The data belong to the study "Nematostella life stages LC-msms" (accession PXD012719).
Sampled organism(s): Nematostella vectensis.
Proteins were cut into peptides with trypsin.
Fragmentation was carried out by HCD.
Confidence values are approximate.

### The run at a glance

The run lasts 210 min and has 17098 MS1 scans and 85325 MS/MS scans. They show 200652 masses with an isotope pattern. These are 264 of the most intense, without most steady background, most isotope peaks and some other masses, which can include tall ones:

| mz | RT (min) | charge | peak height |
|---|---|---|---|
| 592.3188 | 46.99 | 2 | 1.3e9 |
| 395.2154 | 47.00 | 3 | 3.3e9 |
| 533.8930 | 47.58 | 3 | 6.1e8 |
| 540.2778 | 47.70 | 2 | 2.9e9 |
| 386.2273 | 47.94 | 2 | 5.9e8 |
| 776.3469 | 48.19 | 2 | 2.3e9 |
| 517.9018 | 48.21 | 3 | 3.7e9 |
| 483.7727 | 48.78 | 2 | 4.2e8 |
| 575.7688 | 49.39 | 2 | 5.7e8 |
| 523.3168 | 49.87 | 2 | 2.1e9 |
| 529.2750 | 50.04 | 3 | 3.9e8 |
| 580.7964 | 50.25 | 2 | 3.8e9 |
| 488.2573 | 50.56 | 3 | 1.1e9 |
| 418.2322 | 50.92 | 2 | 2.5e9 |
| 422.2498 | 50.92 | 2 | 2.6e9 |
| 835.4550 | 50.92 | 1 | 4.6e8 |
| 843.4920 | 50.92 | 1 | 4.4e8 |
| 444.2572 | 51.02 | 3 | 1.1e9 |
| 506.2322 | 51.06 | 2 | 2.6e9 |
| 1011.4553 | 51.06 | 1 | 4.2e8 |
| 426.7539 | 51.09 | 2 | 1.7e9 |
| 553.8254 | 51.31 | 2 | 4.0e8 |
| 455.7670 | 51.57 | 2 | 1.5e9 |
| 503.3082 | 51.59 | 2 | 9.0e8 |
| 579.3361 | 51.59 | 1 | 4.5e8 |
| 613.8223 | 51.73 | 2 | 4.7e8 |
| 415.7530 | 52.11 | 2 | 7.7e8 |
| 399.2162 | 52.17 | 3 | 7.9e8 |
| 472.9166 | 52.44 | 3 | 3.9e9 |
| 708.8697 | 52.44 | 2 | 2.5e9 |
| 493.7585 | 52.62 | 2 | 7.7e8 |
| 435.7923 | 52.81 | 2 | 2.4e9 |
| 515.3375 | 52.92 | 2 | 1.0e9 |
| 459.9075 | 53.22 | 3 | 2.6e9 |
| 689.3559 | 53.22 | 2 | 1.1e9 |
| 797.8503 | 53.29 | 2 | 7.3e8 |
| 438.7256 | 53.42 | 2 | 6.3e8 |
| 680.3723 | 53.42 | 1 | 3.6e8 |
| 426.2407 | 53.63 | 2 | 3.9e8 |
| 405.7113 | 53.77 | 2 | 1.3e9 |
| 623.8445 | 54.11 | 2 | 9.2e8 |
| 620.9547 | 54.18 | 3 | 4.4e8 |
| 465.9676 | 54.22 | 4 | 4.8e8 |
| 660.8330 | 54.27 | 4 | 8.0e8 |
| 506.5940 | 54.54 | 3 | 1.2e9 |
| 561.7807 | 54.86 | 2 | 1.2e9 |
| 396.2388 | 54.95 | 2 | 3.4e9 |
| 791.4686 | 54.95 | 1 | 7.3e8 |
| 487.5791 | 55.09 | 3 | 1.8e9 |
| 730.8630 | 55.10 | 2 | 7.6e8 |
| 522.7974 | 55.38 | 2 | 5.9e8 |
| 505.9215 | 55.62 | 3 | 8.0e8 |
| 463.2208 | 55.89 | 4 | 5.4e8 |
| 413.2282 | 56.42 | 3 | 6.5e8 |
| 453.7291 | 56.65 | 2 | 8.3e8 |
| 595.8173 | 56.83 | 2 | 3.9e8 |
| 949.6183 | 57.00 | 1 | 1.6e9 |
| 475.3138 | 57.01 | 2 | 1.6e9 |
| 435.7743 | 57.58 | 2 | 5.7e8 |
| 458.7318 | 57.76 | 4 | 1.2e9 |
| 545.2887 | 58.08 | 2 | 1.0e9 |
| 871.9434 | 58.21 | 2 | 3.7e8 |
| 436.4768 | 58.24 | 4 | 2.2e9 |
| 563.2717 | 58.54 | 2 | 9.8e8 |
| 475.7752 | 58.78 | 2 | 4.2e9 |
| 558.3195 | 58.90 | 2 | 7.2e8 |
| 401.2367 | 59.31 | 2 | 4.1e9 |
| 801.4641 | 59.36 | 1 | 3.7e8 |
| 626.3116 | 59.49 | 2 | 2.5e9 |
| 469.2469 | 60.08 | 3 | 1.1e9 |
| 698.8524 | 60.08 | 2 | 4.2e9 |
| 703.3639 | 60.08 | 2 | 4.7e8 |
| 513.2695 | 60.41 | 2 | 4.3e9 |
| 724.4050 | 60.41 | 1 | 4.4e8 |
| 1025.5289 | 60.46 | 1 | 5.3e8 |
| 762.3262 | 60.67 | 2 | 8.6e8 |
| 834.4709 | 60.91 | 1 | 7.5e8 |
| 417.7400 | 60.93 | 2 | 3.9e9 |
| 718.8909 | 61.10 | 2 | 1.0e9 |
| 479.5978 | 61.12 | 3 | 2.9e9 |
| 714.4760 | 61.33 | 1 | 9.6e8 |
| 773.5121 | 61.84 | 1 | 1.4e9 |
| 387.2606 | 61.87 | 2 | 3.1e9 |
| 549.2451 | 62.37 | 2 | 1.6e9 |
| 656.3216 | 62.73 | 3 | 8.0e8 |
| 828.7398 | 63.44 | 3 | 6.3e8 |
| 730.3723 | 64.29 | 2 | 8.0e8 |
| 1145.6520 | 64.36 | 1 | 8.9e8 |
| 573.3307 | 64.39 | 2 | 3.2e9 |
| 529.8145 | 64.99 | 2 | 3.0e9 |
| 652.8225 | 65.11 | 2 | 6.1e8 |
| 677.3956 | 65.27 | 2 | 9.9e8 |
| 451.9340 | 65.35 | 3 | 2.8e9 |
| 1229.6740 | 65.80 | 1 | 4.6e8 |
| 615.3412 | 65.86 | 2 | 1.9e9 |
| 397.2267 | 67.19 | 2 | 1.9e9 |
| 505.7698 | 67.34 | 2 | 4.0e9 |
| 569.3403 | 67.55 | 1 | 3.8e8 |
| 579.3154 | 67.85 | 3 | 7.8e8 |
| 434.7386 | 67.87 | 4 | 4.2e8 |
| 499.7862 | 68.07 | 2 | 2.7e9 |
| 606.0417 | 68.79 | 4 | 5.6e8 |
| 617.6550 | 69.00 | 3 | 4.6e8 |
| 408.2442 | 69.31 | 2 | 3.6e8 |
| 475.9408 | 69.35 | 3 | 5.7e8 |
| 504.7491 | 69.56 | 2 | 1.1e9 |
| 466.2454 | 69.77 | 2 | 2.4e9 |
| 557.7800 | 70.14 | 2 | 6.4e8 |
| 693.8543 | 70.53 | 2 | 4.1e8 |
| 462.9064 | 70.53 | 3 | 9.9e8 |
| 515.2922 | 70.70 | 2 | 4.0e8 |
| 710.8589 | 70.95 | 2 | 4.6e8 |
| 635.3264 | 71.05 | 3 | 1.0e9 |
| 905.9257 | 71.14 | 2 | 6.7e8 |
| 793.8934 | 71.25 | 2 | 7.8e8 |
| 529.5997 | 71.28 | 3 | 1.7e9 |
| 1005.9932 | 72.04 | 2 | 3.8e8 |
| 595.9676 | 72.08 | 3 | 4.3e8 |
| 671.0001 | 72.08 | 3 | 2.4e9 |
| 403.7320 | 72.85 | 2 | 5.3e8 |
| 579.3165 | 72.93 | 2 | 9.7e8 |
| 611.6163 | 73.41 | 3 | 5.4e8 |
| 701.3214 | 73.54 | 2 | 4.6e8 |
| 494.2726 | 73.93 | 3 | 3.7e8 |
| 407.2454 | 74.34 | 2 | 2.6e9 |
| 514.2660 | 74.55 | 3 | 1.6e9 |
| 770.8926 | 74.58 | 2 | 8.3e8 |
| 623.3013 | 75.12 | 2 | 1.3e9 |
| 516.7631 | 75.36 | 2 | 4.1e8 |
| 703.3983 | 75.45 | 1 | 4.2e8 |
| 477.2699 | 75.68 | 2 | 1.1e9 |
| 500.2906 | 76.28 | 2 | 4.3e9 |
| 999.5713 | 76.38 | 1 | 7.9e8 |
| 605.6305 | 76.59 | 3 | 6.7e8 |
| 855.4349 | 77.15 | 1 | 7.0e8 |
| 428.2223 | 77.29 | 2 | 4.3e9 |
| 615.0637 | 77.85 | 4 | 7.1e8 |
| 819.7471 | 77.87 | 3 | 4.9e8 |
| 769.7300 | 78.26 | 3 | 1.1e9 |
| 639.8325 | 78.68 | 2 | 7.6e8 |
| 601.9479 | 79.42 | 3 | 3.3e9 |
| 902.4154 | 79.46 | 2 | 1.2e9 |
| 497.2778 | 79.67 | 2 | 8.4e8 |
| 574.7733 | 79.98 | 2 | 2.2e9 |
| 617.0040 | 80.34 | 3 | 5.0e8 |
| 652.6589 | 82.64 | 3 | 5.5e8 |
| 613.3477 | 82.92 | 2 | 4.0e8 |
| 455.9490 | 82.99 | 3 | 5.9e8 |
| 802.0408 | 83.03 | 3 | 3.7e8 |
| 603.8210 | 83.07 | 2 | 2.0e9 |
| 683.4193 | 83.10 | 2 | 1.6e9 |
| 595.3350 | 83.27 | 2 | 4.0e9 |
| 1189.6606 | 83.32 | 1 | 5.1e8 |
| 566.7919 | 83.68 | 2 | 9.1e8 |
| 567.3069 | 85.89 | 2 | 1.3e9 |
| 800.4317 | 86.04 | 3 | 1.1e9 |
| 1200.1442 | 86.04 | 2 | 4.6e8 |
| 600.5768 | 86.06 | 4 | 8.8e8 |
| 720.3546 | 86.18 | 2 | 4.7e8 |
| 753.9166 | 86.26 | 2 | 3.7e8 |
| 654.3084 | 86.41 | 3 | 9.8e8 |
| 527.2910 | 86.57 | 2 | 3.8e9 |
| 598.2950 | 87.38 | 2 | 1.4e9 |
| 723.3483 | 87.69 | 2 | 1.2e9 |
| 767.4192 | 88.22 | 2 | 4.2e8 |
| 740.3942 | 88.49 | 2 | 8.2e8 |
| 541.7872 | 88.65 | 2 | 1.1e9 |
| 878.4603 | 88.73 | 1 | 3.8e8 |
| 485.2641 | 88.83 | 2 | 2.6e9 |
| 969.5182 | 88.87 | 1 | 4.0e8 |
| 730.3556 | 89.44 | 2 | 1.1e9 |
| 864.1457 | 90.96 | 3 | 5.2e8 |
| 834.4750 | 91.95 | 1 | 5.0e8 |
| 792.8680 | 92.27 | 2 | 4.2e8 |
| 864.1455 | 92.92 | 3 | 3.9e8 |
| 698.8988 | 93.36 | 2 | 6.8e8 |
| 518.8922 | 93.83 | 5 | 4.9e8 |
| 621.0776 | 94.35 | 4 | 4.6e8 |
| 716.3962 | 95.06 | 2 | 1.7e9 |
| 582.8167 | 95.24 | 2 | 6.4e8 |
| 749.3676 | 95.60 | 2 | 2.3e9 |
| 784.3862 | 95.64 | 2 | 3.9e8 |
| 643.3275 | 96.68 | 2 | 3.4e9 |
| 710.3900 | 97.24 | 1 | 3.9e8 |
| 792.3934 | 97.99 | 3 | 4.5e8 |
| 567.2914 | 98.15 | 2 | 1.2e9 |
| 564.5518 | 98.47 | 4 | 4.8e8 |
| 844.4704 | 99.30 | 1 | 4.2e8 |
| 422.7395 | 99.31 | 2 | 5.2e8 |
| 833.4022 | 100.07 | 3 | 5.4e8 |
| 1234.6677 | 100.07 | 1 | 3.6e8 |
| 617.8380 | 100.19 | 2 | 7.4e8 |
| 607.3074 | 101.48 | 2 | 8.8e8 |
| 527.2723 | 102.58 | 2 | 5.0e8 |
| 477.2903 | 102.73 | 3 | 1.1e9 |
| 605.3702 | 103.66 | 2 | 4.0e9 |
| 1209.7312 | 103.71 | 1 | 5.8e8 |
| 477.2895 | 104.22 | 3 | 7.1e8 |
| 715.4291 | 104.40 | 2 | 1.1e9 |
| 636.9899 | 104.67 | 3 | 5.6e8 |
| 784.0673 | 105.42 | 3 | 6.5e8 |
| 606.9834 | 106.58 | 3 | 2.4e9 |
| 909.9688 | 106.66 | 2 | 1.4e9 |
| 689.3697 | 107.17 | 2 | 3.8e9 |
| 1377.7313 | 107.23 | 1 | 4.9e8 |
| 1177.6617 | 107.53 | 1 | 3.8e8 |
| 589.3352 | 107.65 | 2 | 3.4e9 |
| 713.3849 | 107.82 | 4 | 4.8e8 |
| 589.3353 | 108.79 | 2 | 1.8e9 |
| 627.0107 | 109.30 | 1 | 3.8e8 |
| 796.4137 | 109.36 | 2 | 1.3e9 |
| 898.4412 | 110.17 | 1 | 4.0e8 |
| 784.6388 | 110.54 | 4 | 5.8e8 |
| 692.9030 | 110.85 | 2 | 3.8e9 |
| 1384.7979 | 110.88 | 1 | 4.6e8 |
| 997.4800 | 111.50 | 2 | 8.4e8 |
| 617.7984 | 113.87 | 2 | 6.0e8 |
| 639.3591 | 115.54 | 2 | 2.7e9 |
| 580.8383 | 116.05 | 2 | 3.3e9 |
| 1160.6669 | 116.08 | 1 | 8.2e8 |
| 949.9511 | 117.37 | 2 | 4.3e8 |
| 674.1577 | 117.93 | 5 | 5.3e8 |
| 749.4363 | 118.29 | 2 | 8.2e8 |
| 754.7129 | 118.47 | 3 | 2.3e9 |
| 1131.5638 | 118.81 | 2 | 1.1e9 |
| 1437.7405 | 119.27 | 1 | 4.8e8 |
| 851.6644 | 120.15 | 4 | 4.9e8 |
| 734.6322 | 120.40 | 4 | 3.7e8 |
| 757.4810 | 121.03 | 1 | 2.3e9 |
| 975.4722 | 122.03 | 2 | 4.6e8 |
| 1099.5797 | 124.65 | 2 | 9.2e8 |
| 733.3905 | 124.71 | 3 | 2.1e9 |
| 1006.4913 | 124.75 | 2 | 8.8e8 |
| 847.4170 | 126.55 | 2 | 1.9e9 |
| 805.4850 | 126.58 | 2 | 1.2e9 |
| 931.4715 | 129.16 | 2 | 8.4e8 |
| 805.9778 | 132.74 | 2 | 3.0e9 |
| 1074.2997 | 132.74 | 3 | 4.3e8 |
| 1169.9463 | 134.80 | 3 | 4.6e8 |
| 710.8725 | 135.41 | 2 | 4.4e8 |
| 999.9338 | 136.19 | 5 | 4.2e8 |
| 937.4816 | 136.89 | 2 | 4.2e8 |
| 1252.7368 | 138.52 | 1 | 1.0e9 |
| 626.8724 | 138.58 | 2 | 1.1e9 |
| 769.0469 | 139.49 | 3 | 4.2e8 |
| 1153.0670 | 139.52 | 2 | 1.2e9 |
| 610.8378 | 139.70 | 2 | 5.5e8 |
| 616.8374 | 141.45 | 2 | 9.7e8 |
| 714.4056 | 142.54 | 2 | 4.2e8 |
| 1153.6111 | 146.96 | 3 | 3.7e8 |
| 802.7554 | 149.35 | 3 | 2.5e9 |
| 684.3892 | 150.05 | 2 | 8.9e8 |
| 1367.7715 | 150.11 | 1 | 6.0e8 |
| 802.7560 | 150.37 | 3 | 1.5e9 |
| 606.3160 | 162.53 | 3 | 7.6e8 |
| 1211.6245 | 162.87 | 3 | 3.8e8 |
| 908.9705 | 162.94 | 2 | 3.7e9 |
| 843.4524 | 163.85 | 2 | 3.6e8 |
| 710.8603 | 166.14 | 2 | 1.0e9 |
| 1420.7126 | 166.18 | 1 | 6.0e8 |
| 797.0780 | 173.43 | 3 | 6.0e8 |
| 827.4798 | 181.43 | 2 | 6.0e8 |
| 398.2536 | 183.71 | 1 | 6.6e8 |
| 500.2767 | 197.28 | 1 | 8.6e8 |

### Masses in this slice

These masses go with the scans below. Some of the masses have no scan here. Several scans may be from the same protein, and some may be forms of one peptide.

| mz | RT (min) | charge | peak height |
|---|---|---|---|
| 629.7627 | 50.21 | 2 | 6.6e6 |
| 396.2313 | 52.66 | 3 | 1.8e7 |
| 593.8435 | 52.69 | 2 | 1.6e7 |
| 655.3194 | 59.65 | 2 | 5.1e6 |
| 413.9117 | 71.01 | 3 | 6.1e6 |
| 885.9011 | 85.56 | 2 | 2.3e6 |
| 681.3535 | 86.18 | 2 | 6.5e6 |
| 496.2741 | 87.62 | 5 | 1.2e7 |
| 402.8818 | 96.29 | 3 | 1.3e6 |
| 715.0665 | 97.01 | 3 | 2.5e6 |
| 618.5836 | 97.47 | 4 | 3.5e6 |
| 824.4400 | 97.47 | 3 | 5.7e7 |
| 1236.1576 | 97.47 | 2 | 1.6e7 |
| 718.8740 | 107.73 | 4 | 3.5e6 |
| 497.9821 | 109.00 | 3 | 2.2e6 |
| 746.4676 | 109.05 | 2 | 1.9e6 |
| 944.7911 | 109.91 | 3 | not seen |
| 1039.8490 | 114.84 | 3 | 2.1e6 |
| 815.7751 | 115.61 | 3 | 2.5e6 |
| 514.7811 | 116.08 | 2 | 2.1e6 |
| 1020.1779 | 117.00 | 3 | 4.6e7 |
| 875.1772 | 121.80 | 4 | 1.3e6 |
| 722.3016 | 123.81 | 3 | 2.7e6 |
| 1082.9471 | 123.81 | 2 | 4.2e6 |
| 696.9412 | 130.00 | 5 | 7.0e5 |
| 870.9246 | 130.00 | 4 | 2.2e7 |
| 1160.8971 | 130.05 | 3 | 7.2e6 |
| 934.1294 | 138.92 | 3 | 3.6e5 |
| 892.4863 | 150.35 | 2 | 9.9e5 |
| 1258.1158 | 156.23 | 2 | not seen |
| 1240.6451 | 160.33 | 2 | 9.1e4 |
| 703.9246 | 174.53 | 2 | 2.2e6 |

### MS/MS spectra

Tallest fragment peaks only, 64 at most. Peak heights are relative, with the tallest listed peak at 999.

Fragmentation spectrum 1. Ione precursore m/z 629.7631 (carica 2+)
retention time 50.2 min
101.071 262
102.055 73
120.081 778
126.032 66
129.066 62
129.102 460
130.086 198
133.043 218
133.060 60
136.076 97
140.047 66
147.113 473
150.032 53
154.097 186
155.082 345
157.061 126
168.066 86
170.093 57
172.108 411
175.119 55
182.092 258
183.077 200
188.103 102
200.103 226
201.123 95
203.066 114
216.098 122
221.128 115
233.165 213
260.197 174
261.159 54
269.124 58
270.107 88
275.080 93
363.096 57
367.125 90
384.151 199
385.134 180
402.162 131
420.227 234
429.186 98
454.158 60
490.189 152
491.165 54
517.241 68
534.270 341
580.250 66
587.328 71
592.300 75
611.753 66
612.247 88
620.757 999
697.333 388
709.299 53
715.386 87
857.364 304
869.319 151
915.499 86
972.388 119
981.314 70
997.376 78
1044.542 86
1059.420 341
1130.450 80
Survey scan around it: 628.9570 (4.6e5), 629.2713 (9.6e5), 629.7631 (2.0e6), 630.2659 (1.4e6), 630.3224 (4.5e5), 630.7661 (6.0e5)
Fragment annotation: precursor-H2O++ = 620.757, y1 = 147.113, y1-H2O = 129.102, a2 = 172.108, y5 = 697.333, y4 = 534.270, y8 = 1059.420, y6 = 857.364, a1 = 101.071, b2-H2O = 182.092, y3 = 420.227, b2 = 200.103, immonium C(cam) = 133.043, b2-NH3 = 183.077, b4-H2O = 384.151, y1-NH3 = 130.086, b4-NH3 = 385.134, y2 = 260.197, b4 = 402.162, y7 = 972.388, int SD = 203.066, y6++ = 429.186, immonium Y = 136.076, int NC[Carbamidomethyl] = 275.080, b3-NH3 = 270.107, y9 = 1130.450, b8-H2O = 981.314, y4-NH3 = 517.241, b3-H2O = 269.124, int SDC[Carbamidomethyl] = 363.096
Top hit: QASDC[Carbamidomethyl]YNC[Carbamidomethyl]LK
Est. probability: 99%
Competing matches: none found
Protein: Barrier-to-autointegration factor-like protein (NEMVEDRAFT_v1g167466, A7S7R7)

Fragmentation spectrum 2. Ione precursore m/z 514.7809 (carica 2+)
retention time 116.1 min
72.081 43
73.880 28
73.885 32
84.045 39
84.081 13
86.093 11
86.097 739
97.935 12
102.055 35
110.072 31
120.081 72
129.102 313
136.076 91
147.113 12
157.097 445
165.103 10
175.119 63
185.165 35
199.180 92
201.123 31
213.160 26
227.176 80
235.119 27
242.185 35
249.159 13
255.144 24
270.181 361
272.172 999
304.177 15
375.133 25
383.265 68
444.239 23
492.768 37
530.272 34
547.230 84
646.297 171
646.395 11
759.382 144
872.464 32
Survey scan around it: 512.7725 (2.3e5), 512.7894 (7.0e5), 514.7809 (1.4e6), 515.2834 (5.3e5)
Fragment annotation: y2 = 272.172, immonium L/I = 86.097, b1 = 157.097, b2 = 270.181, a1 = 129.102, y5 = 646.297, y6 = 759.382, int LI-CO = 199.180, y4 = 547.230, int LI = 227.176, b3 = 383.265, y1 = 175.119, immonium V = 72.081, a2 = 242.185, int IV-CO = 185.165, y7 = 872.464, int IV = 213.160, int VC[Carbamidomethyl]D = 375.133, y2-NH3 = 255.144
Top hit: [Carbamyl]-LLIVC[Carbamidomethyl]DPR
Est. probability: 90%
Competing matches: none found
Protein: Small ribosomal subunit protein uS2 (v1g198553, A7RKS5)

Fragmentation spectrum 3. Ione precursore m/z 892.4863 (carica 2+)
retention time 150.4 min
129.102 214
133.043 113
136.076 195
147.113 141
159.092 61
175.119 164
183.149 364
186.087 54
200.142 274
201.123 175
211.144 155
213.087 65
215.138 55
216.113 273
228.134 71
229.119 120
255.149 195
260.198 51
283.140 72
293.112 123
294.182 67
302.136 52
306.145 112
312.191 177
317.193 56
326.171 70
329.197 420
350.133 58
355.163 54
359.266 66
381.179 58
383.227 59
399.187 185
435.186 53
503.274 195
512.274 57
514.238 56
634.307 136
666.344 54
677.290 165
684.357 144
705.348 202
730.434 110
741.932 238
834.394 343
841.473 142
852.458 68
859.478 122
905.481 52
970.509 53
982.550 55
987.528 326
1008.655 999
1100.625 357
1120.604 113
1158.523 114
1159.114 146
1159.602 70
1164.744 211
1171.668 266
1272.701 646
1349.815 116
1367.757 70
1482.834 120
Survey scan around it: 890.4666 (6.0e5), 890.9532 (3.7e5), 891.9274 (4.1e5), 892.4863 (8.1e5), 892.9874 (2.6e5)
Fragment annotation: y11 = 1272.701, y9 = 1100.625, y8 = 987.528, y10 = 1171.668, y13++ = 741.932, y1-H2O = 129.102, b4 = 399.187, int PIT = 312.191, b7 = 684.357, y7-H2O = 841.473, y1 = 147.113, y7 = 859.478, y13 = 1482.834, y6 = 730.434, y12-H2O = 1367.757, int DPI = 326.171, int PIT-H2O = 294.182, y3 = 359.266, int PITA = 383.227, b4-H2O = 381.179, b5 = 512.274, b7-H2O = 666.344, y8-NH3 = 970.509, b3 = 302.136, y2 = 260.198
Top hit: VSDPITAIQELEEVLK
Est. probability: 99%
Competing matches: none found
Protein: Acyl-CoA dehydrogenase family member 10 (NEMVEDRAFT_v1g102677, A7S305)

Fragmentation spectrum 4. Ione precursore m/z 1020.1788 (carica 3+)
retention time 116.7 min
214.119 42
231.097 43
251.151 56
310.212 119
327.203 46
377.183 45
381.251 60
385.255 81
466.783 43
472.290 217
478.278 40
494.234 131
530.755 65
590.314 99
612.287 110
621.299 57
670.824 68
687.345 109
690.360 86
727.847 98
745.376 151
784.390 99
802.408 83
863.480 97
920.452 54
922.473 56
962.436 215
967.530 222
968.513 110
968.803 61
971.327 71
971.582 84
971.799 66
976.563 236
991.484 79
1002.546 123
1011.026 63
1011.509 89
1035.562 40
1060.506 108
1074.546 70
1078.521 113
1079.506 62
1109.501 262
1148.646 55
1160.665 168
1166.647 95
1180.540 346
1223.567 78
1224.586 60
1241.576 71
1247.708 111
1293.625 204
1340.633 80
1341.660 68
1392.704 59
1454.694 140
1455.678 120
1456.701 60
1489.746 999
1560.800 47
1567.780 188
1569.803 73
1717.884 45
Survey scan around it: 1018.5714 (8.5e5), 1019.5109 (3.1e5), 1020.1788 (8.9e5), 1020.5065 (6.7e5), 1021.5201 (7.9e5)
Fragment annotation: y13 = 1489.746, y10 = 1180.540, y9 = 1109.501, y4 = 472.290, y8 = 962.436, y11 = 1293.625, b14 = 1567.780, y13++ = 745.376, b13 = 1454.694, b4 = 494.234, int IPV = 310.212, b10 = 1078.521, b11-H2O++ = 612.287, b10-H2O = 1060.506, b14++ = 784.390, b13++ = 727.847, b6 = 690.360, y7 = 802.408, y3 = 385.255, b12 = 1340.633, b9 = 991.484, b11-H2O = 1223.567, b11 = 1241.576, b12++ = 670.824, b10-H2O++ = 530.755, int PVIA = 381.251, y12 = 1392.704, b11++ = 621.299, b8 = 920.452, int VNI = 327.203, int YVN = 377.183, int TE = 231.097, int VN = 214.119
Top hit: IDHQPVTEASYVNIPVIAFC[Carbamidomethyl]NTDSPLR with an M+2 precursor
Est. probability: 99%
Competing matches: none found
Protein: Small ribosomal subunit protein uS2 (v1g198553, A7RKS5)

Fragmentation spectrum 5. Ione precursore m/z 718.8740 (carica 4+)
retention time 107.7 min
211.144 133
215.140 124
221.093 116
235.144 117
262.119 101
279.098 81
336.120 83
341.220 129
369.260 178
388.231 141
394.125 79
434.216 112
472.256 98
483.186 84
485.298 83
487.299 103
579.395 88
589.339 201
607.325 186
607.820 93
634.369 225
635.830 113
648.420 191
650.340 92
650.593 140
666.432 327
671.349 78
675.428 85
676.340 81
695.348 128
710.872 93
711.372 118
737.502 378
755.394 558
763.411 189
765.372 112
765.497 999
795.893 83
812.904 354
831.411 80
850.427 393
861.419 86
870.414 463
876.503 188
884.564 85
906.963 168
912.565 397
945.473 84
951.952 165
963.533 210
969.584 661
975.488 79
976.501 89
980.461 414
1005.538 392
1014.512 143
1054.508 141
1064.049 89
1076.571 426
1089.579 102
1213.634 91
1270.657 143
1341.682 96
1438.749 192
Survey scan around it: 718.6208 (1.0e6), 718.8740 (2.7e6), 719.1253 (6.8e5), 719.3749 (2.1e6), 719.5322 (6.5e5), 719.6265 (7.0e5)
Fragment annotation: b7 = 765.497, b9 = 969.584, y14++ = 755.394, y16++ = 870.414, y9 = 1076.571, y18++ = 980.461, b8 = 912.565, y8 = 1005.538, a7 = 737.502, y15++ = 812.904, b6 = 666.432, y5 = 634.369, y13 = 1438.749, b6-H2O = 648.420, y6 = 763.411, y7 = 876.503, y10++ = 607.325, b3 = 369.260, y17++ = 951.952, y11 = 1270.657, y3 = 388.231, int PL = 211.144, y13-NH3++ = 711.372, int GY = 221.093, y11++ = 635.830, int PAGHA = 434.216, y4 = 487.299, y12 = 1341.682, y13-H2O++ = 710.872, y10 = 1213.634, b5 = 579.395, y16-H2O++ = 861.419, int FGYD = 483.186, int GYD = 336.120, b9++ = 485.298, int YD = 279.098, int YDD = 394.125, y12++ = 671.349
Top hit: IVRPLSVFGYDDAPAGHAELEFVNVR with an M+1 precursor
Est. probability: 99%
Competing matches: none found
Protein: Acyl-CoA dehydrogenase family member 10 (NEMVEDRAFT_v1g102677, A7S305)

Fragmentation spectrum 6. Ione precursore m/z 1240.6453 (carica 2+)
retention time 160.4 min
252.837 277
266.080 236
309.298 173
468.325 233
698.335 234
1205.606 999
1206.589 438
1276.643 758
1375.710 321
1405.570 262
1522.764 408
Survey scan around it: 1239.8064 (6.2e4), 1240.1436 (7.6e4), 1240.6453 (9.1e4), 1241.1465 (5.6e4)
Fragment annotation: y10 = 1205.606, y11 = 1276.643, y13 = 1522.764, y12 = 1375.710
Top hit: LTC[Carbamidomethyl]IDLLQFVAPSEEFIENIK with an M+1 precursor
Est. probability: 60%
Competing matches: anything else 40%
Protein: BRCA1-associated protein (NEMVEDRAFT_v1g136840, A7SXK5), if the peptide is right

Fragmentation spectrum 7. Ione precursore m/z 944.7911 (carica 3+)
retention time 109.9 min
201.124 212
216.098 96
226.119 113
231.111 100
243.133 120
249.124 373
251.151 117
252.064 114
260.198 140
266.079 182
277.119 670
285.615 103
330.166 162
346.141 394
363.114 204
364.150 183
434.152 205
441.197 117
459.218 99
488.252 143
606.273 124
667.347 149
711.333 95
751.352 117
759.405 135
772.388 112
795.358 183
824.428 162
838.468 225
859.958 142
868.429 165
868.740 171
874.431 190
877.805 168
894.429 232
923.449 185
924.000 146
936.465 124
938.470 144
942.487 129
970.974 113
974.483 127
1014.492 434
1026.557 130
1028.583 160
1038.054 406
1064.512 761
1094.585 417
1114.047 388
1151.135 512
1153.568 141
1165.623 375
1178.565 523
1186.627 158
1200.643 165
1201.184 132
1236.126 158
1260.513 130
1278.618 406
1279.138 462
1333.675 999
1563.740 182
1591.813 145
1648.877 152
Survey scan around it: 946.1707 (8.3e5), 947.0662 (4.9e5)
Fragment annotation: y12 = 1333.675, y19++ = 1064.512, b2 = 277.119, y21++ = 1178.565, y23++ = 1278.618, b3-H2O = 346.141, y20++ = 1114.047, a2 = 249.124, y8 = 894.429, b3 = 364.150, y7 = 795.358, int ESL = 330.166, y15++ = 824.428, y12++ = 667.347, y9-H2O++ = 488.252, b5 = 606.273, b4-H2O = 459.218
Top hit: FESLEVTSYEQSVPDKVVSGFEEAR
Est. probability: 90%
Competing matches: none found
Protein: KIF-binding protein (NEMVEDRAFT_v1g220648, A7T0X6)

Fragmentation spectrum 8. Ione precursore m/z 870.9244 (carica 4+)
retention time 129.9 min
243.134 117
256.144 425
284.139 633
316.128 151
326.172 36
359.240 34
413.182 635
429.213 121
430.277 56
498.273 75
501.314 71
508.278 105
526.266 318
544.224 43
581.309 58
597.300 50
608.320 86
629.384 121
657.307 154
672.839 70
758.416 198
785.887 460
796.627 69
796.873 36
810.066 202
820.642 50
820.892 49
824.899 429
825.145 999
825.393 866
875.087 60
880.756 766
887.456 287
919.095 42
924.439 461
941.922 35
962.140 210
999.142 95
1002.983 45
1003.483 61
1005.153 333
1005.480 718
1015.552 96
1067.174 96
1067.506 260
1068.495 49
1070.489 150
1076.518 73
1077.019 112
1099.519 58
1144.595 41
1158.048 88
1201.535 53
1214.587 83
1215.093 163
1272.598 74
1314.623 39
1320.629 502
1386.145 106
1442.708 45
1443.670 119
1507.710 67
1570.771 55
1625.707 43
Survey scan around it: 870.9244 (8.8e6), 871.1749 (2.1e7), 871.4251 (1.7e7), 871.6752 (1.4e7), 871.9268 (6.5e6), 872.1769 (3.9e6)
Fragment annotation: y27++++ isotope = 825.145, y27++++ 2nd isotope = 825.393, y22+++ = 880.756, y25+++ isotope = 1005.480, int PWE = 413.182, int PW = 284.139, y22++ = 1320.629, y23+++ = 924.439, y14++ = 785.887, y27++++ = 824.899, int PW-CO = 256.144, y25+++ = 1005.153, int LPWE = 526.266, y8 = 887.456, y18-H2O++ = 1067.506, y24+++ = 962.140, y20+++ = 810.066, y7 = 758.416, y20++ isotope = 1215.093, int PWEIM = 657.307, int WE = 316.128, int WEI = 429.213, int EI = 243.134, y18++ isotope = 1077.019, y23++ = 1386.145, y9++ = 508.278, y26+++ = 1067.174, y9 = 1015.552, y19++ = 1158.048, y11++ = 608.320, y20++ = 1214.587, y18++ = 1076.518, y5 = 501.314, y12++ = 672.839, y17++ isotope = 1003.483, y27+++ = 1099.519, y4 = 430.277, y14 = 1570.771, b5 = 597.300, y24++ = 1442.708, y17++ = 1002.983, y10 = 1144.595, int PDL = 326.172, y3 = 359.240
Top hit: ALPWEIMPDLYFYRDPEEAEKEEQAALAR
Est. probability: 99%
Competing matches: none found
Protein: Small ribosomal subunit protein uS2 (v1g198553, A7RKS5)

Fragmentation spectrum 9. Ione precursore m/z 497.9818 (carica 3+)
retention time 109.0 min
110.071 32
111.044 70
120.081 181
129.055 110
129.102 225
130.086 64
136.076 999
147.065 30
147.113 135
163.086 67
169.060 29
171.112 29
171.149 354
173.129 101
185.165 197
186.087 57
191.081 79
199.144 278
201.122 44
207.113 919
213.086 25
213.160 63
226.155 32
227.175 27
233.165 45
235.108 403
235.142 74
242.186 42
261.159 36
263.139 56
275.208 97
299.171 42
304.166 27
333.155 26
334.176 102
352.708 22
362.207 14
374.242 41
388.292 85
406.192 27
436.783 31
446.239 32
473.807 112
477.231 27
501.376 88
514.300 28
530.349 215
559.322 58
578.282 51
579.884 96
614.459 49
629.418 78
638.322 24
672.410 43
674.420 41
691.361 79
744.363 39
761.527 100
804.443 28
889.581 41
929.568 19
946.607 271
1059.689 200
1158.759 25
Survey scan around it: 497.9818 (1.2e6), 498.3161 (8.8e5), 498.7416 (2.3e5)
Fragment annotation: immonium Y = 136.076, a2 = 207.113, b2 = 235.108, int VV-CO = 171.149, int VV = 199.144, y8 = 946.607, y1-H2O = 129.102, y9++ = 530.349, y9 = 1059.689, int VL-CO = 185.165, immonium F = 120.081, y1 = 147.113, y8++ = 473.807, b3 = 334.176, y6 = 761.527, y2 = 275.208, y10++ = 579.884, y4 = 501.376, y3 = 388.292, y11++ = 629.418, int YV-CO = 235.142, y1-NH3 = 130.086, int VL = 213.160, int GQ = 186.087, int YV = 263.139, y5 = 614.459, int FL-CO = 233.165, int LGQ = 299.171, int LK = 242.186, int FLL = 374.242, y7 = 889.581, int FL = 261.159, int LGQF = 446.239, y7-NH3++ = 436.783, int LG = 171.112, int LL = 227.175, int GQF = 333.155, y10 = 1158.759, int YVV = 362.207
Top hit: AYVVLGQFLLLKK
Est. probability: 99%
Competing matches: none found
Protein: Barrier-to-autointegration factor-like protein (NEMVEDRAFT_v1g167466, A7S7R7)

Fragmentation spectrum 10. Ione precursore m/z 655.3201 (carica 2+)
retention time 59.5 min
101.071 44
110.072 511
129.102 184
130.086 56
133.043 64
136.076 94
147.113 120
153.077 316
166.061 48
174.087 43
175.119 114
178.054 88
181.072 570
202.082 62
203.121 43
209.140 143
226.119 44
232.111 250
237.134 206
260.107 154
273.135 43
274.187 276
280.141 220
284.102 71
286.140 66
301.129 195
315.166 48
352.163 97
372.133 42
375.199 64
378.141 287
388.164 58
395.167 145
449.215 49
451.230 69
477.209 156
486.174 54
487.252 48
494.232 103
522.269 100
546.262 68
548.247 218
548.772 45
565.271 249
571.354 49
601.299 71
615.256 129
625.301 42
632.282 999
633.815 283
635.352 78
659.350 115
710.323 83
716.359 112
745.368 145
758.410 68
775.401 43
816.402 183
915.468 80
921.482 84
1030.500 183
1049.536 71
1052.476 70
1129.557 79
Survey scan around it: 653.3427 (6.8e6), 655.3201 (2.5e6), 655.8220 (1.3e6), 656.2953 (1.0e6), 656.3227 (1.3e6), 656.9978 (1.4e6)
Fragment annotation: y5 = 632.282, b1 = 181.072, immonium H = 110.072, a1 = 153.077, b5 = 565.271, b2 = 280.141, y1-H2O = 129.102, y7 = 816.402, y9 = 1030.500, b3 = 395.167, y6 = 745.368, y5-NH3 = 615.256, y1 = 147.113, b4 = 494.232, y8 = 915.468, y10 = 1129.557, int DVA = 286.140, y3 = 375.199, immonium C(cam) = 133.043, y1-NH3 = 130.086, int PC[Carbamidomethyl]NN = 486.174, b7 = 775.401, int PC[Carbamidomethyl]N = 372.133
Top hit: [Carbamyl]-HVDVAIPC[Carbamidomethyl]NNK
Est. probability: 90%
Competing matches: none found
Protein: Small ribosomal subunit protein uS2 (v1g198553, A7RKS5)

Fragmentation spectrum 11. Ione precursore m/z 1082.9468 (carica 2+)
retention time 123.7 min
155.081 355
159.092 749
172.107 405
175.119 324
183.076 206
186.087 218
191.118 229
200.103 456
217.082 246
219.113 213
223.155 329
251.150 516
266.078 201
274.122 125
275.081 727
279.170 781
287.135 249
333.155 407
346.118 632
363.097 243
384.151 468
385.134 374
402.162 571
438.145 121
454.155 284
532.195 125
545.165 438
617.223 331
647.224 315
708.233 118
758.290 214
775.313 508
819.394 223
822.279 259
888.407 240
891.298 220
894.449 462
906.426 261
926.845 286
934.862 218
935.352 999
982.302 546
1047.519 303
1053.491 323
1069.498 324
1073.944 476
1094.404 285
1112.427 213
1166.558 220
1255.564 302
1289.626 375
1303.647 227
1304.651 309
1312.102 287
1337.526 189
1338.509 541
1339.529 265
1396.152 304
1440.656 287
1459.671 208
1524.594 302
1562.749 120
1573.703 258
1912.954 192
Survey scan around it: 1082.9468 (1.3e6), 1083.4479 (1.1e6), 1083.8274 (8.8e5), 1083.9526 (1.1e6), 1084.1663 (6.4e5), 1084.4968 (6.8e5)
Compared with scan 1, the neutral mass is about 906.37 Da heavier. Shared peaks include scan 1's b2 and b4. Moved by the same mass: scan 1's y1 to 1053.491 (y8 here), y2 to 1166.558 (y9 here), y4 to 1440.656 (y11 here).
Fragment annotation: b15-NH3++ = 935.352, y2 = 279.170, immonium W = 159.092, int NC[Carbamidomethyl] = 275.081, int C[Carbamidomethyl]NA = 346.118, b4 = 402.162, b8-NH3 = 982.302, b11-NH3 = 1338.509, precursor-H2O++ = 1073.944, b4-H2O = 384.151, b2 = 200.103, b5-NH3 = 545.165, int NAF = 333.155, a2 = 172.107, b4-NH3 = 385.134, y8 = 1053.491, b12-NH3 = 1524.594, y11 = 1440.656, b9-H2O = 1094.404, b7-NH3 = 822.279, b3 = 287.135, int SDC[Carbamidomethyl] = 363.097, int AF-CO = 191.118, y9 = 1166.558, b15-H2O++ = 934.862, int NA = 186.087, b9 = 1112.427, int AF = 219.113, b2-NH3 = 183.076, b11-H2O = 1337.526, int WC[Carbamidomethyl]NA = 532.195, int C[Carbamidomethyl]L = 274.122, int C[Carbamidomethyl]YN = 438.145, b6-NH3 = 708.233
Top hit: QASDC[Carbamidomethyl]YNC[Carbamidomethyl]LKDWC[Carbamidomethyl]NAFL
Est. probability: 90%
Competing matches: none found
Protein: Barrier-to-autointegration factor-like protein (NEMVEDRAFT_v1g167466, A7S7R7)

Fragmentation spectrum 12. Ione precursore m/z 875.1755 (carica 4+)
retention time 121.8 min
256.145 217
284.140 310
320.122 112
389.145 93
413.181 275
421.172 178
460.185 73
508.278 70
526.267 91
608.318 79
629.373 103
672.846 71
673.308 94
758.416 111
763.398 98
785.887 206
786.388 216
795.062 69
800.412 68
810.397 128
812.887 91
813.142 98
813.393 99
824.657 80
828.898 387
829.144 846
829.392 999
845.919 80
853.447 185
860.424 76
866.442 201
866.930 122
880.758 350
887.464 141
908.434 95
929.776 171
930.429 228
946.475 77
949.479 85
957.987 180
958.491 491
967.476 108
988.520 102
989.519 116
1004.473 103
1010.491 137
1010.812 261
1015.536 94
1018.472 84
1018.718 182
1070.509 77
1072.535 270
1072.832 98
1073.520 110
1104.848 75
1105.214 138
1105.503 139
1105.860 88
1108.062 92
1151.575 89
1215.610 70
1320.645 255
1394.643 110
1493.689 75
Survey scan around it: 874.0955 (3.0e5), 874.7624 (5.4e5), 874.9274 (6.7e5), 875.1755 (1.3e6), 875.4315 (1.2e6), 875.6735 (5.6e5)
Fragment annotation: y27++++ 2nd isotope = 829.392, y27++++ isotope = 829.144, y27++++ = 828.898, y22+++ = 880.758, y22++ = 1320.645, y14++ isotope = 786.388, y14++ = 785.887, y23+++ = 929.776, y8 = 887.464, y25+++ = 1010.491, y7 = 758.416, y24+++ = 967.476, y6 = 629.373, y9 = 1015.536, y11++ = 608.318, y27+++ = 1104.848, y12++ = 672.846, y9++ = 508.278, y11 = 1215.610
Top hit: ALPWEIM[Oxidation]PDLYFYRDPEEAEKEEQAALAR with an M+1 precursor
Est. probability: 80%
Competing matches: ALPW[Oxidation]EIMPDLYFYRDPEEAEKEEQAALAR with an M+1 precursor 5%; anything else 15%
Too few site-determining ions to place the modification firmly.
Protein: Small ribosomal subunit protein uS2 (v1g198553, A7RKS5)

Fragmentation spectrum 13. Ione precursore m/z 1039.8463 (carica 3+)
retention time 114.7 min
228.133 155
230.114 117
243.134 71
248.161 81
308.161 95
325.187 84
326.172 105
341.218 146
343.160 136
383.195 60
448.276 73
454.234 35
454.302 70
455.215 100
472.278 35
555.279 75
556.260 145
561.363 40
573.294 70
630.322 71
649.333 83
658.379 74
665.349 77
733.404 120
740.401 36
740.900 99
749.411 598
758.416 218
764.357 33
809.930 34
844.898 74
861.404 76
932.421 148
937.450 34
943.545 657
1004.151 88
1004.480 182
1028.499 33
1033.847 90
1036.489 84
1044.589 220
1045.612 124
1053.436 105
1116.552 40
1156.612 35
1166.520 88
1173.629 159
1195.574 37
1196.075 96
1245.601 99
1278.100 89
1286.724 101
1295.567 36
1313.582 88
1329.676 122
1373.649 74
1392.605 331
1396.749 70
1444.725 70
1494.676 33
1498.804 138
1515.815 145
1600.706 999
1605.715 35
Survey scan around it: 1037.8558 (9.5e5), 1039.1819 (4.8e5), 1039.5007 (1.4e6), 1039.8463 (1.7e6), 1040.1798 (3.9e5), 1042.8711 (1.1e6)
Fragment annotation: y8 = 932.421, y11 = 1245.601, y21++ isotope = 1196.075, b18++ = 1036.489, y7 = 861.404, y12 = 1373.649, y5 = 630.322, b2 = 243.134, y10 = 1116.552, y21++ = 1195.574, y9-NH3 = 1028.499, b13-NH3++ = 764.357
Top hit: ELQEQVADLMHHLQAQEAIAC[Carbamidomethyl]APQETR with an M+1 precursor
Est. probability: 80%
Competing matches: anything else 20%
Protein: BRCA1-associated protein (NEMVEDRAFT_v1g136840, A7SXK5), if the peptide is right

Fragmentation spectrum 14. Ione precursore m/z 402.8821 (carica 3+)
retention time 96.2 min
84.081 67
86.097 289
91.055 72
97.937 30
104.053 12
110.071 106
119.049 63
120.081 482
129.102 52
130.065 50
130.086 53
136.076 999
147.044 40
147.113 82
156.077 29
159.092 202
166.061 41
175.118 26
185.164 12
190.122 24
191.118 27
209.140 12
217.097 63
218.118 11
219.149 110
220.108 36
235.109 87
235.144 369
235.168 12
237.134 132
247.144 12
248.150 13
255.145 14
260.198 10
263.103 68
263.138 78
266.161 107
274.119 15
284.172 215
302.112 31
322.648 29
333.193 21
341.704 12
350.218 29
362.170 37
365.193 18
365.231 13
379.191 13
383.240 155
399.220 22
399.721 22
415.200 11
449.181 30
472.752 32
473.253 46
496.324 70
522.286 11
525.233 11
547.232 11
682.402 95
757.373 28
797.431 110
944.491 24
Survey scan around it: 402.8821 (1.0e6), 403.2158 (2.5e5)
Fragment annotation: immonium Y = 136.076, immonium F = 120.081, a2 = 235.144, immonium L/I = 86.097, y2 = 284.172, immonium W = 159.092, y3 = 383.240, int VH = 237.134, y6 = 797.431, int VF-CO = 219.149, y2-H2O = 266.161, immonium H = 110.071, y5 = 682.402, int FD-CO = 235.109, y1 = 147.113, b2 = 263.138, y4 = 496.324, int FD = 263.103, immonium K-NH3 = 84.081, y1-NH3 = 130.086, y1-H2O = 129.102, int VFD = 362.170, y7++ = 472.752, int DW = 302.112, int FDW = 449.181, int IVH = 350.218, y7 = 944.491, y6++ isotope = 399.721, y6++ = 399.220, y5-NH3++ = 333.193, int DW-CO = 274.119, y3-H2O = 365.231, int VF = 247.144, int VH-CO = 209.140, y5++ = 341.704, int DWI = 415.200, b4 = 525.233, y8++ = 522.286
Top hit: YVFDWIVHK
Est. probability: 99%
Competing matches: none found
Protein: Ubiquitin carboxyl-terminal hydrolase 47 C-terminal domain-containing protein (NEMVEDRAFT_v1g223984, A7T8Z5)

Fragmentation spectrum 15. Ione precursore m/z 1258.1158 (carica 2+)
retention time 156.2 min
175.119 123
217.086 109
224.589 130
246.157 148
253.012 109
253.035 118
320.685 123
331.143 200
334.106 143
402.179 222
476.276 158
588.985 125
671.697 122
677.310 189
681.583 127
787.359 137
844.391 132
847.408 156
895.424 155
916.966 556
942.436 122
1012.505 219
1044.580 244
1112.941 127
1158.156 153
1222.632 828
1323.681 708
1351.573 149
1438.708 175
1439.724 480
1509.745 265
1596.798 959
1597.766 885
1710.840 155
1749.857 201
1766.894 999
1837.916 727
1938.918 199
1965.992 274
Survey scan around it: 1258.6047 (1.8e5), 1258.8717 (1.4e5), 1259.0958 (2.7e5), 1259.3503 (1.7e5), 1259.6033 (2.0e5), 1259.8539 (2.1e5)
Fragment annotation: y16 = 1766.894, y14 = 1596.798, y10 = 1222.632, y17 = 1837.916, y11 = 1323.681, y12 isotope = 1439.724, y19 = 1965.992, y13 = 1509.745, b4 = 402.179, y8 = 1012.505, y16-NH3 = 1749.857, b3 = 331.143, b7 = 677.310, y12 = 1438.708, y2 = 246.157, b9-H2O = 787.359, y1 = 175.119
Top hit: AMQAFGAAGLSADTPLAQFFSWAR with an M+1 precursor
Est. probability: 99%
Competing matches: none found
Protein: Acyl-CoA dehydrogenase family member 10 (NEMVEDRAFT_v1g102677, A7S305)

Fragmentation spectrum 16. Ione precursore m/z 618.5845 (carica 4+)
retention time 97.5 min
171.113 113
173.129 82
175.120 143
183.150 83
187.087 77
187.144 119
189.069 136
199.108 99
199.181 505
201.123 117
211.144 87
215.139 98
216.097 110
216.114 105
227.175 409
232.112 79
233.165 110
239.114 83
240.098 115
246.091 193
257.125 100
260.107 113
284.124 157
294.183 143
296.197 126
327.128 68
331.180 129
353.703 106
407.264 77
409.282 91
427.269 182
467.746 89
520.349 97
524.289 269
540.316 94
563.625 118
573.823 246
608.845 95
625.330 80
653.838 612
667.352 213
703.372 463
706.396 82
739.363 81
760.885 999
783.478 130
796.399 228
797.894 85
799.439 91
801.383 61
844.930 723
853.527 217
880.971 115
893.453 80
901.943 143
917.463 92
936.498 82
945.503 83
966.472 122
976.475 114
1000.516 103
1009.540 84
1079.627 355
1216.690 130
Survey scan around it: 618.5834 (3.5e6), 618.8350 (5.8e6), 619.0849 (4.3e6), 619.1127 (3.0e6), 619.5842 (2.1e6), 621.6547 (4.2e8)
Fragment annotation: y13++ = 760.885, y15++ = 844.930, y11++ = 653.838, a2 = 199.181, y12++ = 703.372, b2 = 227.175, y9++ = 524.289, y10++ = 573.823, y14++ = 796.399, int PAD = 284.124, y1 = 175.120, y16++ = 901.943, y17++ = 966.472, int TI-CO = 187.144, y15+++ = 563.625, int VT = 201.123, int VC[Carbamidomethyl] = 260.107, int TI = 215.139, y8-NH3 = 917.463, b4-H2O = 409.282, y8++ = 467.746, int VT-CO = 173.129, int VC[Carbamidomethyl]-CO = 232.112
Top hit: IIVTIENPADVC[Carbamidomethyl]VISARPYGQR
Est. probability: 99%
Competing matches: none found
Protein: Small ribosomal subunit protein uS2 (v1g198553, A7RKS5)
Probable second peptide in the scan: GMGIQQSQGWQQYMIHHPEPHVLLFK, 5+, precursor 618.71. Ions: b2 = 189.069, b3 = 246.091, y2 = 294.183, y3 = 407.264, y4 = 520.349, y7 = 853.527, y9 = 1079.627, y10 = 1216.690

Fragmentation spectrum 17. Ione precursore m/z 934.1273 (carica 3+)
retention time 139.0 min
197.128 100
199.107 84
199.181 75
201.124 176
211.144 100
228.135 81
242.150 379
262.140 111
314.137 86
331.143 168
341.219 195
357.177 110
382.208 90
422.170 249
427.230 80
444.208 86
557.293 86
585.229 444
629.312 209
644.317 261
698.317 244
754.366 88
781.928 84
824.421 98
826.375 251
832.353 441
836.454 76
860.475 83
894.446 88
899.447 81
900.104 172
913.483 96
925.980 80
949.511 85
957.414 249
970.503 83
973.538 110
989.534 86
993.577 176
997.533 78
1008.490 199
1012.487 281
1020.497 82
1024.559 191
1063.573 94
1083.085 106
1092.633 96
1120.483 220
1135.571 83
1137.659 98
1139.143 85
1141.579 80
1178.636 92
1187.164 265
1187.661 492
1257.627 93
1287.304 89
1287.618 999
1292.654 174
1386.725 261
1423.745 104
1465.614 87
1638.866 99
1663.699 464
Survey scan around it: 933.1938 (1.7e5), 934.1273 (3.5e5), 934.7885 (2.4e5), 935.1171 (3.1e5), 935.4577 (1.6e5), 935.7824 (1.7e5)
Fragment annotation: y13 = 1663.699, y4 = 585.229, y13++ = 832.353, b3 = 242.150, y6 = 826.375, y7 = 957.414, y3 = 422.170, y5 = 698.317, y8 = 1120.483, b11 = 1024.559, y2 = 262.140, b4 = 357.177, b12 = 1137.659, int PTD = 314.137, b6 = 557.293, b9-H2O = 836.454
Top hit: GIADISPLSLGIPTDTEYMQIYC[Carbamidomethyl]DK
Est. probability: 90%
Competing matches: none found
Protein: Acyl-CoA dehydrogenase family member 10 (NEMVEDRAFT_v1g102677, A7S305)

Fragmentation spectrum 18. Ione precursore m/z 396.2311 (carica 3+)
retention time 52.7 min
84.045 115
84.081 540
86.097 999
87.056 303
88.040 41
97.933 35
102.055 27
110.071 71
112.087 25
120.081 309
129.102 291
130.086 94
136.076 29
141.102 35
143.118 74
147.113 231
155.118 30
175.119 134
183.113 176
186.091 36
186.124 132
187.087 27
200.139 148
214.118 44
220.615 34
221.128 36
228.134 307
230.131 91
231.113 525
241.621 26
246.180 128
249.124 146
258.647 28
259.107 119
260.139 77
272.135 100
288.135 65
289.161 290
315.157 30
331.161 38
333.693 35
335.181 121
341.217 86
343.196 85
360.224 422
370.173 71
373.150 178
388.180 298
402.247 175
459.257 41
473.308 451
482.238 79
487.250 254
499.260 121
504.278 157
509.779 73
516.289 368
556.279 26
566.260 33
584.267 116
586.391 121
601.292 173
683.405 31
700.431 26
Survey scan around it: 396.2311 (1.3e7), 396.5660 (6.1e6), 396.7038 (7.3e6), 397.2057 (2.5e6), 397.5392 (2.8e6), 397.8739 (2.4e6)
Fragment annotation: immonium L/I = 86.097, immonium K-NH3 = 84.081, y4 = 473.308, y3 = 360.224, immonium N = 87.056, b4 = 388.180, y1-H2O = 129.102, b5 = 487.250, y1 = 147.113, b6 = 601.292, y2 = 246.180, y5 = 586.391, b6-NH3 = 584.267, y1-NH3 = 130.086, int NII = 341.217, y3-NH3 = 343.196, b4-H2O = 370.173, a5 = 459.257, immonium D = 88.040, b3 = 331.161, y6-NH3 = 683.405, y6 = 700.431
Top hit: KSDGVNIINVK
Est. probability: 99%
Competing matches: none found
Protein: Small ribosomal subunit protein uS2 (v1g198553, A7RKS5)

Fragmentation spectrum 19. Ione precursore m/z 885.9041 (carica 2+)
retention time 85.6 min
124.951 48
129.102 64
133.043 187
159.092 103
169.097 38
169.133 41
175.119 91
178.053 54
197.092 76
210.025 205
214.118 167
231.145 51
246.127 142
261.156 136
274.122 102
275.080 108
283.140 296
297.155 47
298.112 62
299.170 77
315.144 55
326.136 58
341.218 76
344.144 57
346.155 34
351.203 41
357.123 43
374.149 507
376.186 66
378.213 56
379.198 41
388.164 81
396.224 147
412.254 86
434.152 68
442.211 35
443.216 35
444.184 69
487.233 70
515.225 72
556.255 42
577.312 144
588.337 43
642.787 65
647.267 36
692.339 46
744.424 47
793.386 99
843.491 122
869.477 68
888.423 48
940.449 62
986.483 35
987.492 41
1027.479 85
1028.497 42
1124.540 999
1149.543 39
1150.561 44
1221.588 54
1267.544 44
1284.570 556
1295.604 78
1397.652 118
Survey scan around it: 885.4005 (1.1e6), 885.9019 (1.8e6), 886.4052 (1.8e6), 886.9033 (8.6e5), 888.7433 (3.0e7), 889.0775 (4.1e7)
Fragment annotation: y10 = 1124.540, y11 = 1284.570, b3 = 374.149, immonium C(cam) = 133.043, b2 = 214.118, y5 = 577.312, int C[Carbamidomethyl]I-CO = 246.127, y12 = 1397.652, int NC[Carbamidomethyl] = 275.080, int C[Carbamidomethyl]I = 274.122, y7 = 793.386, y1 = 175.119, y9 = 1027.479, int NC[Carbamidomethyl]I = 388.164, b2-NH3 = 197.092, b4 = 487.233, int C[Carbamidomethyl]IC[Carbamidomethyl] = 434.152, y11++ = 642.787, y8 = 940.449, y6 = 692.339, y11-NH3 = 1267.544, b3-NH3 = 357.123, b5 = 647.267, a3 = 346.155
Top hit: VNC[Carbamidomethyl]IC[Carbamidomethyl]PSFTDTAMVR
Est. probability: 99%
Competing matches: none found
Protein: 15-hydroxyprostaglandin dehydrogenase [NAD(+)] (NEMVEDRAFT_v1g230205, A7SGX6)

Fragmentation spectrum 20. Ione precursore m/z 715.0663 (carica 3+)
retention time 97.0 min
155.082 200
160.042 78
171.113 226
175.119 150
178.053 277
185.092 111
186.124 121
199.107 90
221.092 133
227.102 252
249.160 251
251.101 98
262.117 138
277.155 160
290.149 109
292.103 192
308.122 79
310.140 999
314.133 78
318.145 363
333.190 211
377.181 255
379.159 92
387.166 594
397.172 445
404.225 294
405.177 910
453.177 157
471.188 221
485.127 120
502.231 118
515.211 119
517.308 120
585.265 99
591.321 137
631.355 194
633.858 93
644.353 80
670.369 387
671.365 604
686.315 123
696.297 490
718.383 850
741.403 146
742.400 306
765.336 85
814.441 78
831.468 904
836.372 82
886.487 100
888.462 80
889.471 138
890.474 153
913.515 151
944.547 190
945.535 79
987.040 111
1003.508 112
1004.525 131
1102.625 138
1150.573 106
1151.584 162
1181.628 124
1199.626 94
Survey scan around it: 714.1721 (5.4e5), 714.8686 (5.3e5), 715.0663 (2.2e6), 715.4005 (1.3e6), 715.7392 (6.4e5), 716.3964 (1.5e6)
Fragment annotation: y8 = 831.468, y7 = 718.383, y13-H2O++ = 671.365, y4 = 404.225, b2 = 171.113, y3 = 333.190, y6 = 631.355, y9 = 944.547, b9 = 913.515, y1 = 175.119, y11 = 1102.625, b12-H2O++ = 591.321, b12-H2O = 1181.628, y5 = 517.308, y19++ = 987.040, y8-NH3 = 814.441
Top hit: VAFGKPLAEQGTILSNIAASR
Est. probability: 99%
Competing matches: none found
Protein: Acyl-CoA dehydrogenase family member 10 (NEMVEDRAFT_v1g102677, A7S305)

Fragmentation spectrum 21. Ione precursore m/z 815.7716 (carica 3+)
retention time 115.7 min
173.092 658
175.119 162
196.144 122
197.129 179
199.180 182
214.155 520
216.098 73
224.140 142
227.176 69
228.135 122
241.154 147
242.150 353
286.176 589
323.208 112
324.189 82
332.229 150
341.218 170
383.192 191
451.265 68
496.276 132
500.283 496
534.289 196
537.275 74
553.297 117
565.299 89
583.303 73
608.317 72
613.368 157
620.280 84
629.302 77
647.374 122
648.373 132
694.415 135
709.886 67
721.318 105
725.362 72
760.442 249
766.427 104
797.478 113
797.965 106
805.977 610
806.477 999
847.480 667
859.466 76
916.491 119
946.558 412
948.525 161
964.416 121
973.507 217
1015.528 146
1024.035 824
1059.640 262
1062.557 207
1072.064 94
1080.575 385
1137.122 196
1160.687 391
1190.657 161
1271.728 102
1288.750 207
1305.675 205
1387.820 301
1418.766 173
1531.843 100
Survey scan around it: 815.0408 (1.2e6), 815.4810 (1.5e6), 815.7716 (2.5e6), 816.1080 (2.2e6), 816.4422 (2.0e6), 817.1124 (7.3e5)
Fragment annotation: y17++ = 1024.035, b2 = 173.092, b3 = 286.176, y4 = 500.283, y18++ = 1080.575, y6 = 760.442, y9 = 1062.557, y11 = 1305.675, y19++ = 1137.122, int LI-CO = 199.180, int PV = 197.129, y12 = 1418.766, y1 = 175.119, y8 = 948.525, y10 = 1190.657, y5 = 613.368, y17-NH3++ = 1015.528, y15++ = 916.491, y13++ = 766.427, y13 = 1531.843, y18-NH3++ = 1072.064, y14++ = 859.466, int TN = 216.098, int LI = 227.176, y12++ = 709.886
Top hit: TALITNNWLIDKNTSFLPVER
Est. probability: 90%
Competing matches: none found
Protein: Acyl-CoA dehydrogenase family member 10 (NEMVEDRAFT_v1g102677, A7S305)

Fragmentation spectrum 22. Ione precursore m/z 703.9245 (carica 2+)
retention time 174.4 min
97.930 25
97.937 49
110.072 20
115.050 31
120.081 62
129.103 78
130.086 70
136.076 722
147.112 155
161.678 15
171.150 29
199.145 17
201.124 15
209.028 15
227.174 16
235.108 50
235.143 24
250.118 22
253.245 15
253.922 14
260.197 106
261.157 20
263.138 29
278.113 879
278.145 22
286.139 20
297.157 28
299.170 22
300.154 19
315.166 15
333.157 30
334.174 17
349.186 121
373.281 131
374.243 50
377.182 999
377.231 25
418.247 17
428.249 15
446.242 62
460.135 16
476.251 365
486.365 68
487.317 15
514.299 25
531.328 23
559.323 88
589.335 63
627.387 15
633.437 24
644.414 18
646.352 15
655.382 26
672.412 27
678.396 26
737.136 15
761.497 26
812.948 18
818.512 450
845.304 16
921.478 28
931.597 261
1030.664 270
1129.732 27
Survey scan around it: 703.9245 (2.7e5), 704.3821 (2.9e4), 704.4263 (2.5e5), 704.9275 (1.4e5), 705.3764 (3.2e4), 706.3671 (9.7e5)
Fragment annotation: b3 = 377.182, b2 = 278.113, immonium Y = 136.076, y7 = 818.512, b4 = 476.251, y9 = 1030.664, y8 = 931.597, y1 = 147.112, y3 = 373.281, a3 = 349.186, y2 = 260.197, y1-H2O = 129.103, y1-NH3 = 130.086, y4 = 486.365, b5 = 589.335, int LGQF = 446.242, immonium F = 120.081, int FLL = 374.243, b1 = 115.050, int GQF = 333.157, int VV-CO = 171.150, int YV = 263.138, b8 = 921.478, y10 = 1129.732, y6 = 761.497, y5 = 633.437, int YV-CO = 235.143, int LGQ = 299.170, a2 = 250.118, int FL = 261.157, int VV = 199.145, int LL = 227.174, b6 = 646.352
Top hit: [Carbamyl]-AYVVLGQFLLLK
Est. probability: 90%
Competing matches: none found
Protein: Barrier-to-autointegration factor-like protein (NEMVEDRAFT_v1g167466, A7S7R7)

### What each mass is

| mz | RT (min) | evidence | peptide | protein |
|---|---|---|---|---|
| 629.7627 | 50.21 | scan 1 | QASDC[Carbamidomethyl]YNC[Carbamidomethyl]LK | Barrier-to-autointegration factor-like protein (A7S7R7) |
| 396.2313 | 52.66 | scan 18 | KSDGVNIINVK | v1g198553 |
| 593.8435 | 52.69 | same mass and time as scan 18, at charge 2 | KSDGVNIINVK | v1g198553 |
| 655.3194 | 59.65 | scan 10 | [Carbamyl]-HVDVAIPC[Carbamidomethyl]NNK | v1g198553 |
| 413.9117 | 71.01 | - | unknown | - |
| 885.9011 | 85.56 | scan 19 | VNC[Carbamidomethyl]IC[Carbamidomethyl]PSFTDTAMVR | 15-hydroxyprostaglandin dehydrogenase [NAD(+)] (A7SGX6) |
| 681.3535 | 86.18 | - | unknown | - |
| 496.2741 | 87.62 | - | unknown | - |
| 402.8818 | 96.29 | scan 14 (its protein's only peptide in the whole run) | YVFDWIVHK | Ubiquitin carboxyl-terminal hydrolase 47 C-terminal domain-containing protein (A7T8Z5) (rests on one peptide) |
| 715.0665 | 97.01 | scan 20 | VAFGKPLAEQGTILSNIAASR | Acyl-CoA dehydrogenase family member 10 (A7S305) |
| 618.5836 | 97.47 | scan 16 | IIVTIENPADVC[Carbamidomethyl]VISARPYGQR | v1g198553 |
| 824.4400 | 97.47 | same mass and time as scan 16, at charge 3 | IIVTIENPADVC[Carbamidomethyl]VISARPYGQR | v1g198553 |
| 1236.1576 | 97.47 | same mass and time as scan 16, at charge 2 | IIVTIENPADVC[Carbamidomethyl]VISARPYGQR | v1g198553 |
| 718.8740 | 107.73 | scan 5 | IVRPLSVFGYDDAPAGHAELEFVNVR with an M+1 precursor | Acyl-CoA dehydrogenase family member 10 (A7S305) |
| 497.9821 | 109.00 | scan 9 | AYVVLGQFLLLKK | Barrier-to-autointegration factor-like protein (A7S7R7) |
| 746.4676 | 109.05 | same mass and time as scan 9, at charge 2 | AYVVLGQFLLLKK | Barrier-to-autointegration factor-like protein (A7S7R7) |
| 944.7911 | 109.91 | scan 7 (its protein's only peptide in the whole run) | FESLEVTSYEQSVPDKVVSGFEEAR | KIF-binding protein (A7T0X6) (rests on one peptide) |
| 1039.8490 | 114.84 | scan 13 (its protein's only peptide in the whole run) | ELQEQVADLMHHLQAQEAIAC[Carbamidomethyl]APQETR with an M+1 precursor (uncertain) | BRCA1-associated protein (A7SXK5), if the peptide is right (rests on one peptide) |
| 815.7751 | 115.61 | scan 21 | TALITNNWLIDKNTSFLPVER | Acyl-CoA dehydrogenase family member 10 (A7S305) |
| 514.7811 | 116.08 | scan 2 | [Carbamyl]-LLIVC[Carbamidomethyl]DPR | v1g198553 |
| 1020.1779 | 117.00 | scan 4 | IDHQPVTEASYVNIPVIAFC[Carbamidomethyl]NTDSPLR with an M+2 precursor | v1g198553 |
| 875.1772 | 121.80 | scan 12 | ALPWEIM[Oxidation]PDLYFYRDPEEAEKEEQAALAR with an M+1 precursor (site uncertain) | v1g198553 |
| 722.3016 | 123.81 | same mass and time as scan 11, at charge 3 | QASDC[Carbamidomethyl]YNC[Carbamidomethyl]LKDWC[Carbamidomethyl]NAFL | Barrier-to-autointegration factor-like protein (A7S7R7) |
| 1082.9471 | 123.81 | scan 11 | QASDC[Carbamidomethyl]YNC[Carbamidomethyl]LKDWC[Carbamidomethyl]NAFL | Barrier-to-autointegration factor-like protein (A7S7R7) |
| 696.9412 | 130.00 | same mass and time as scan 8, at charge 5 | ALPWEIMPDLYFYRDPEEAEKEEQAALAR | v1g198553 |
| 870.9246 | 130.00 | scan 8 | ALPWEIMPDLYFYRDPEEAEKEEQAALAR | v1g198553 |
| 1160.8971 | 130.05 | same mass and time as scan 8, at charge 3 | ALPWEIMPDLYFYRDPEEAEKEEQAALAR | v1g198553 |
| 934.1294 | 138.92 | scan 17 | GIADISPLSLGIPTDTEYMQIYC[Carbamidomethyl]DK | Acyl-CoA dehydrogenase family member 10 (A7S305) |
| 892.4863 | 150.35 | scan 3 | VSDPITAIQELEEVLK | Acyl-CoA dehydrogenase family member 10 (A7S305) |
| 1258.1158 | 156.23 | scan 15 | AMQAFGAAGLSADTPLAQFFSWAR with an M+1 precursor | Acyl-CoA dehydrogenase family member 10 (A7S305) |
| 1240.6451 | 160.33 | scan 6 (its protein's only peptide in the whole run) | LTC[Carbamidomethyl]IDLLQFVAPSEEFIENIK with an M+1 precursor (uncertain) | BRCA1-associated protein (A7SXK5), if the peptide is right (rests on one peptide) |
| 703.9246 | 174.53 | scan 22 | [Carbamyl]-AYVVLGQFLLLK | Barrier-to-autointegration factor-like protein (A7S7R7) |

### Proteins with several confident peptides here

- Scans 1, 9, 11 and 22: 4 peptides of Barrier-to-autointegration factor-like protein (NEMVEDRAFT_v1g167466, A7S7R7). These scans cover residues 43-55 and 74-90 of its 90 residues.
- Scans 2, 4, 8, 10, 12, 16 and 18: 6 peptides of Small ribosomal subunit protein uS2 (v1g198553, A7RKS5). These scans cover residues 42-52, 64-85, 121-166 and 192-220 of its 310 residues.
- Scans 3, 5, 15, 17, 20 and 21: 6 peptides of Acyl-CoA dehydrogenase family member 10 (NEMVEDRAFT_v1g102677, A7S305). These scans cover residues 122-142, 201-216, 484-508, 828-853, 904-924 and 971-994 of its 1020 residues.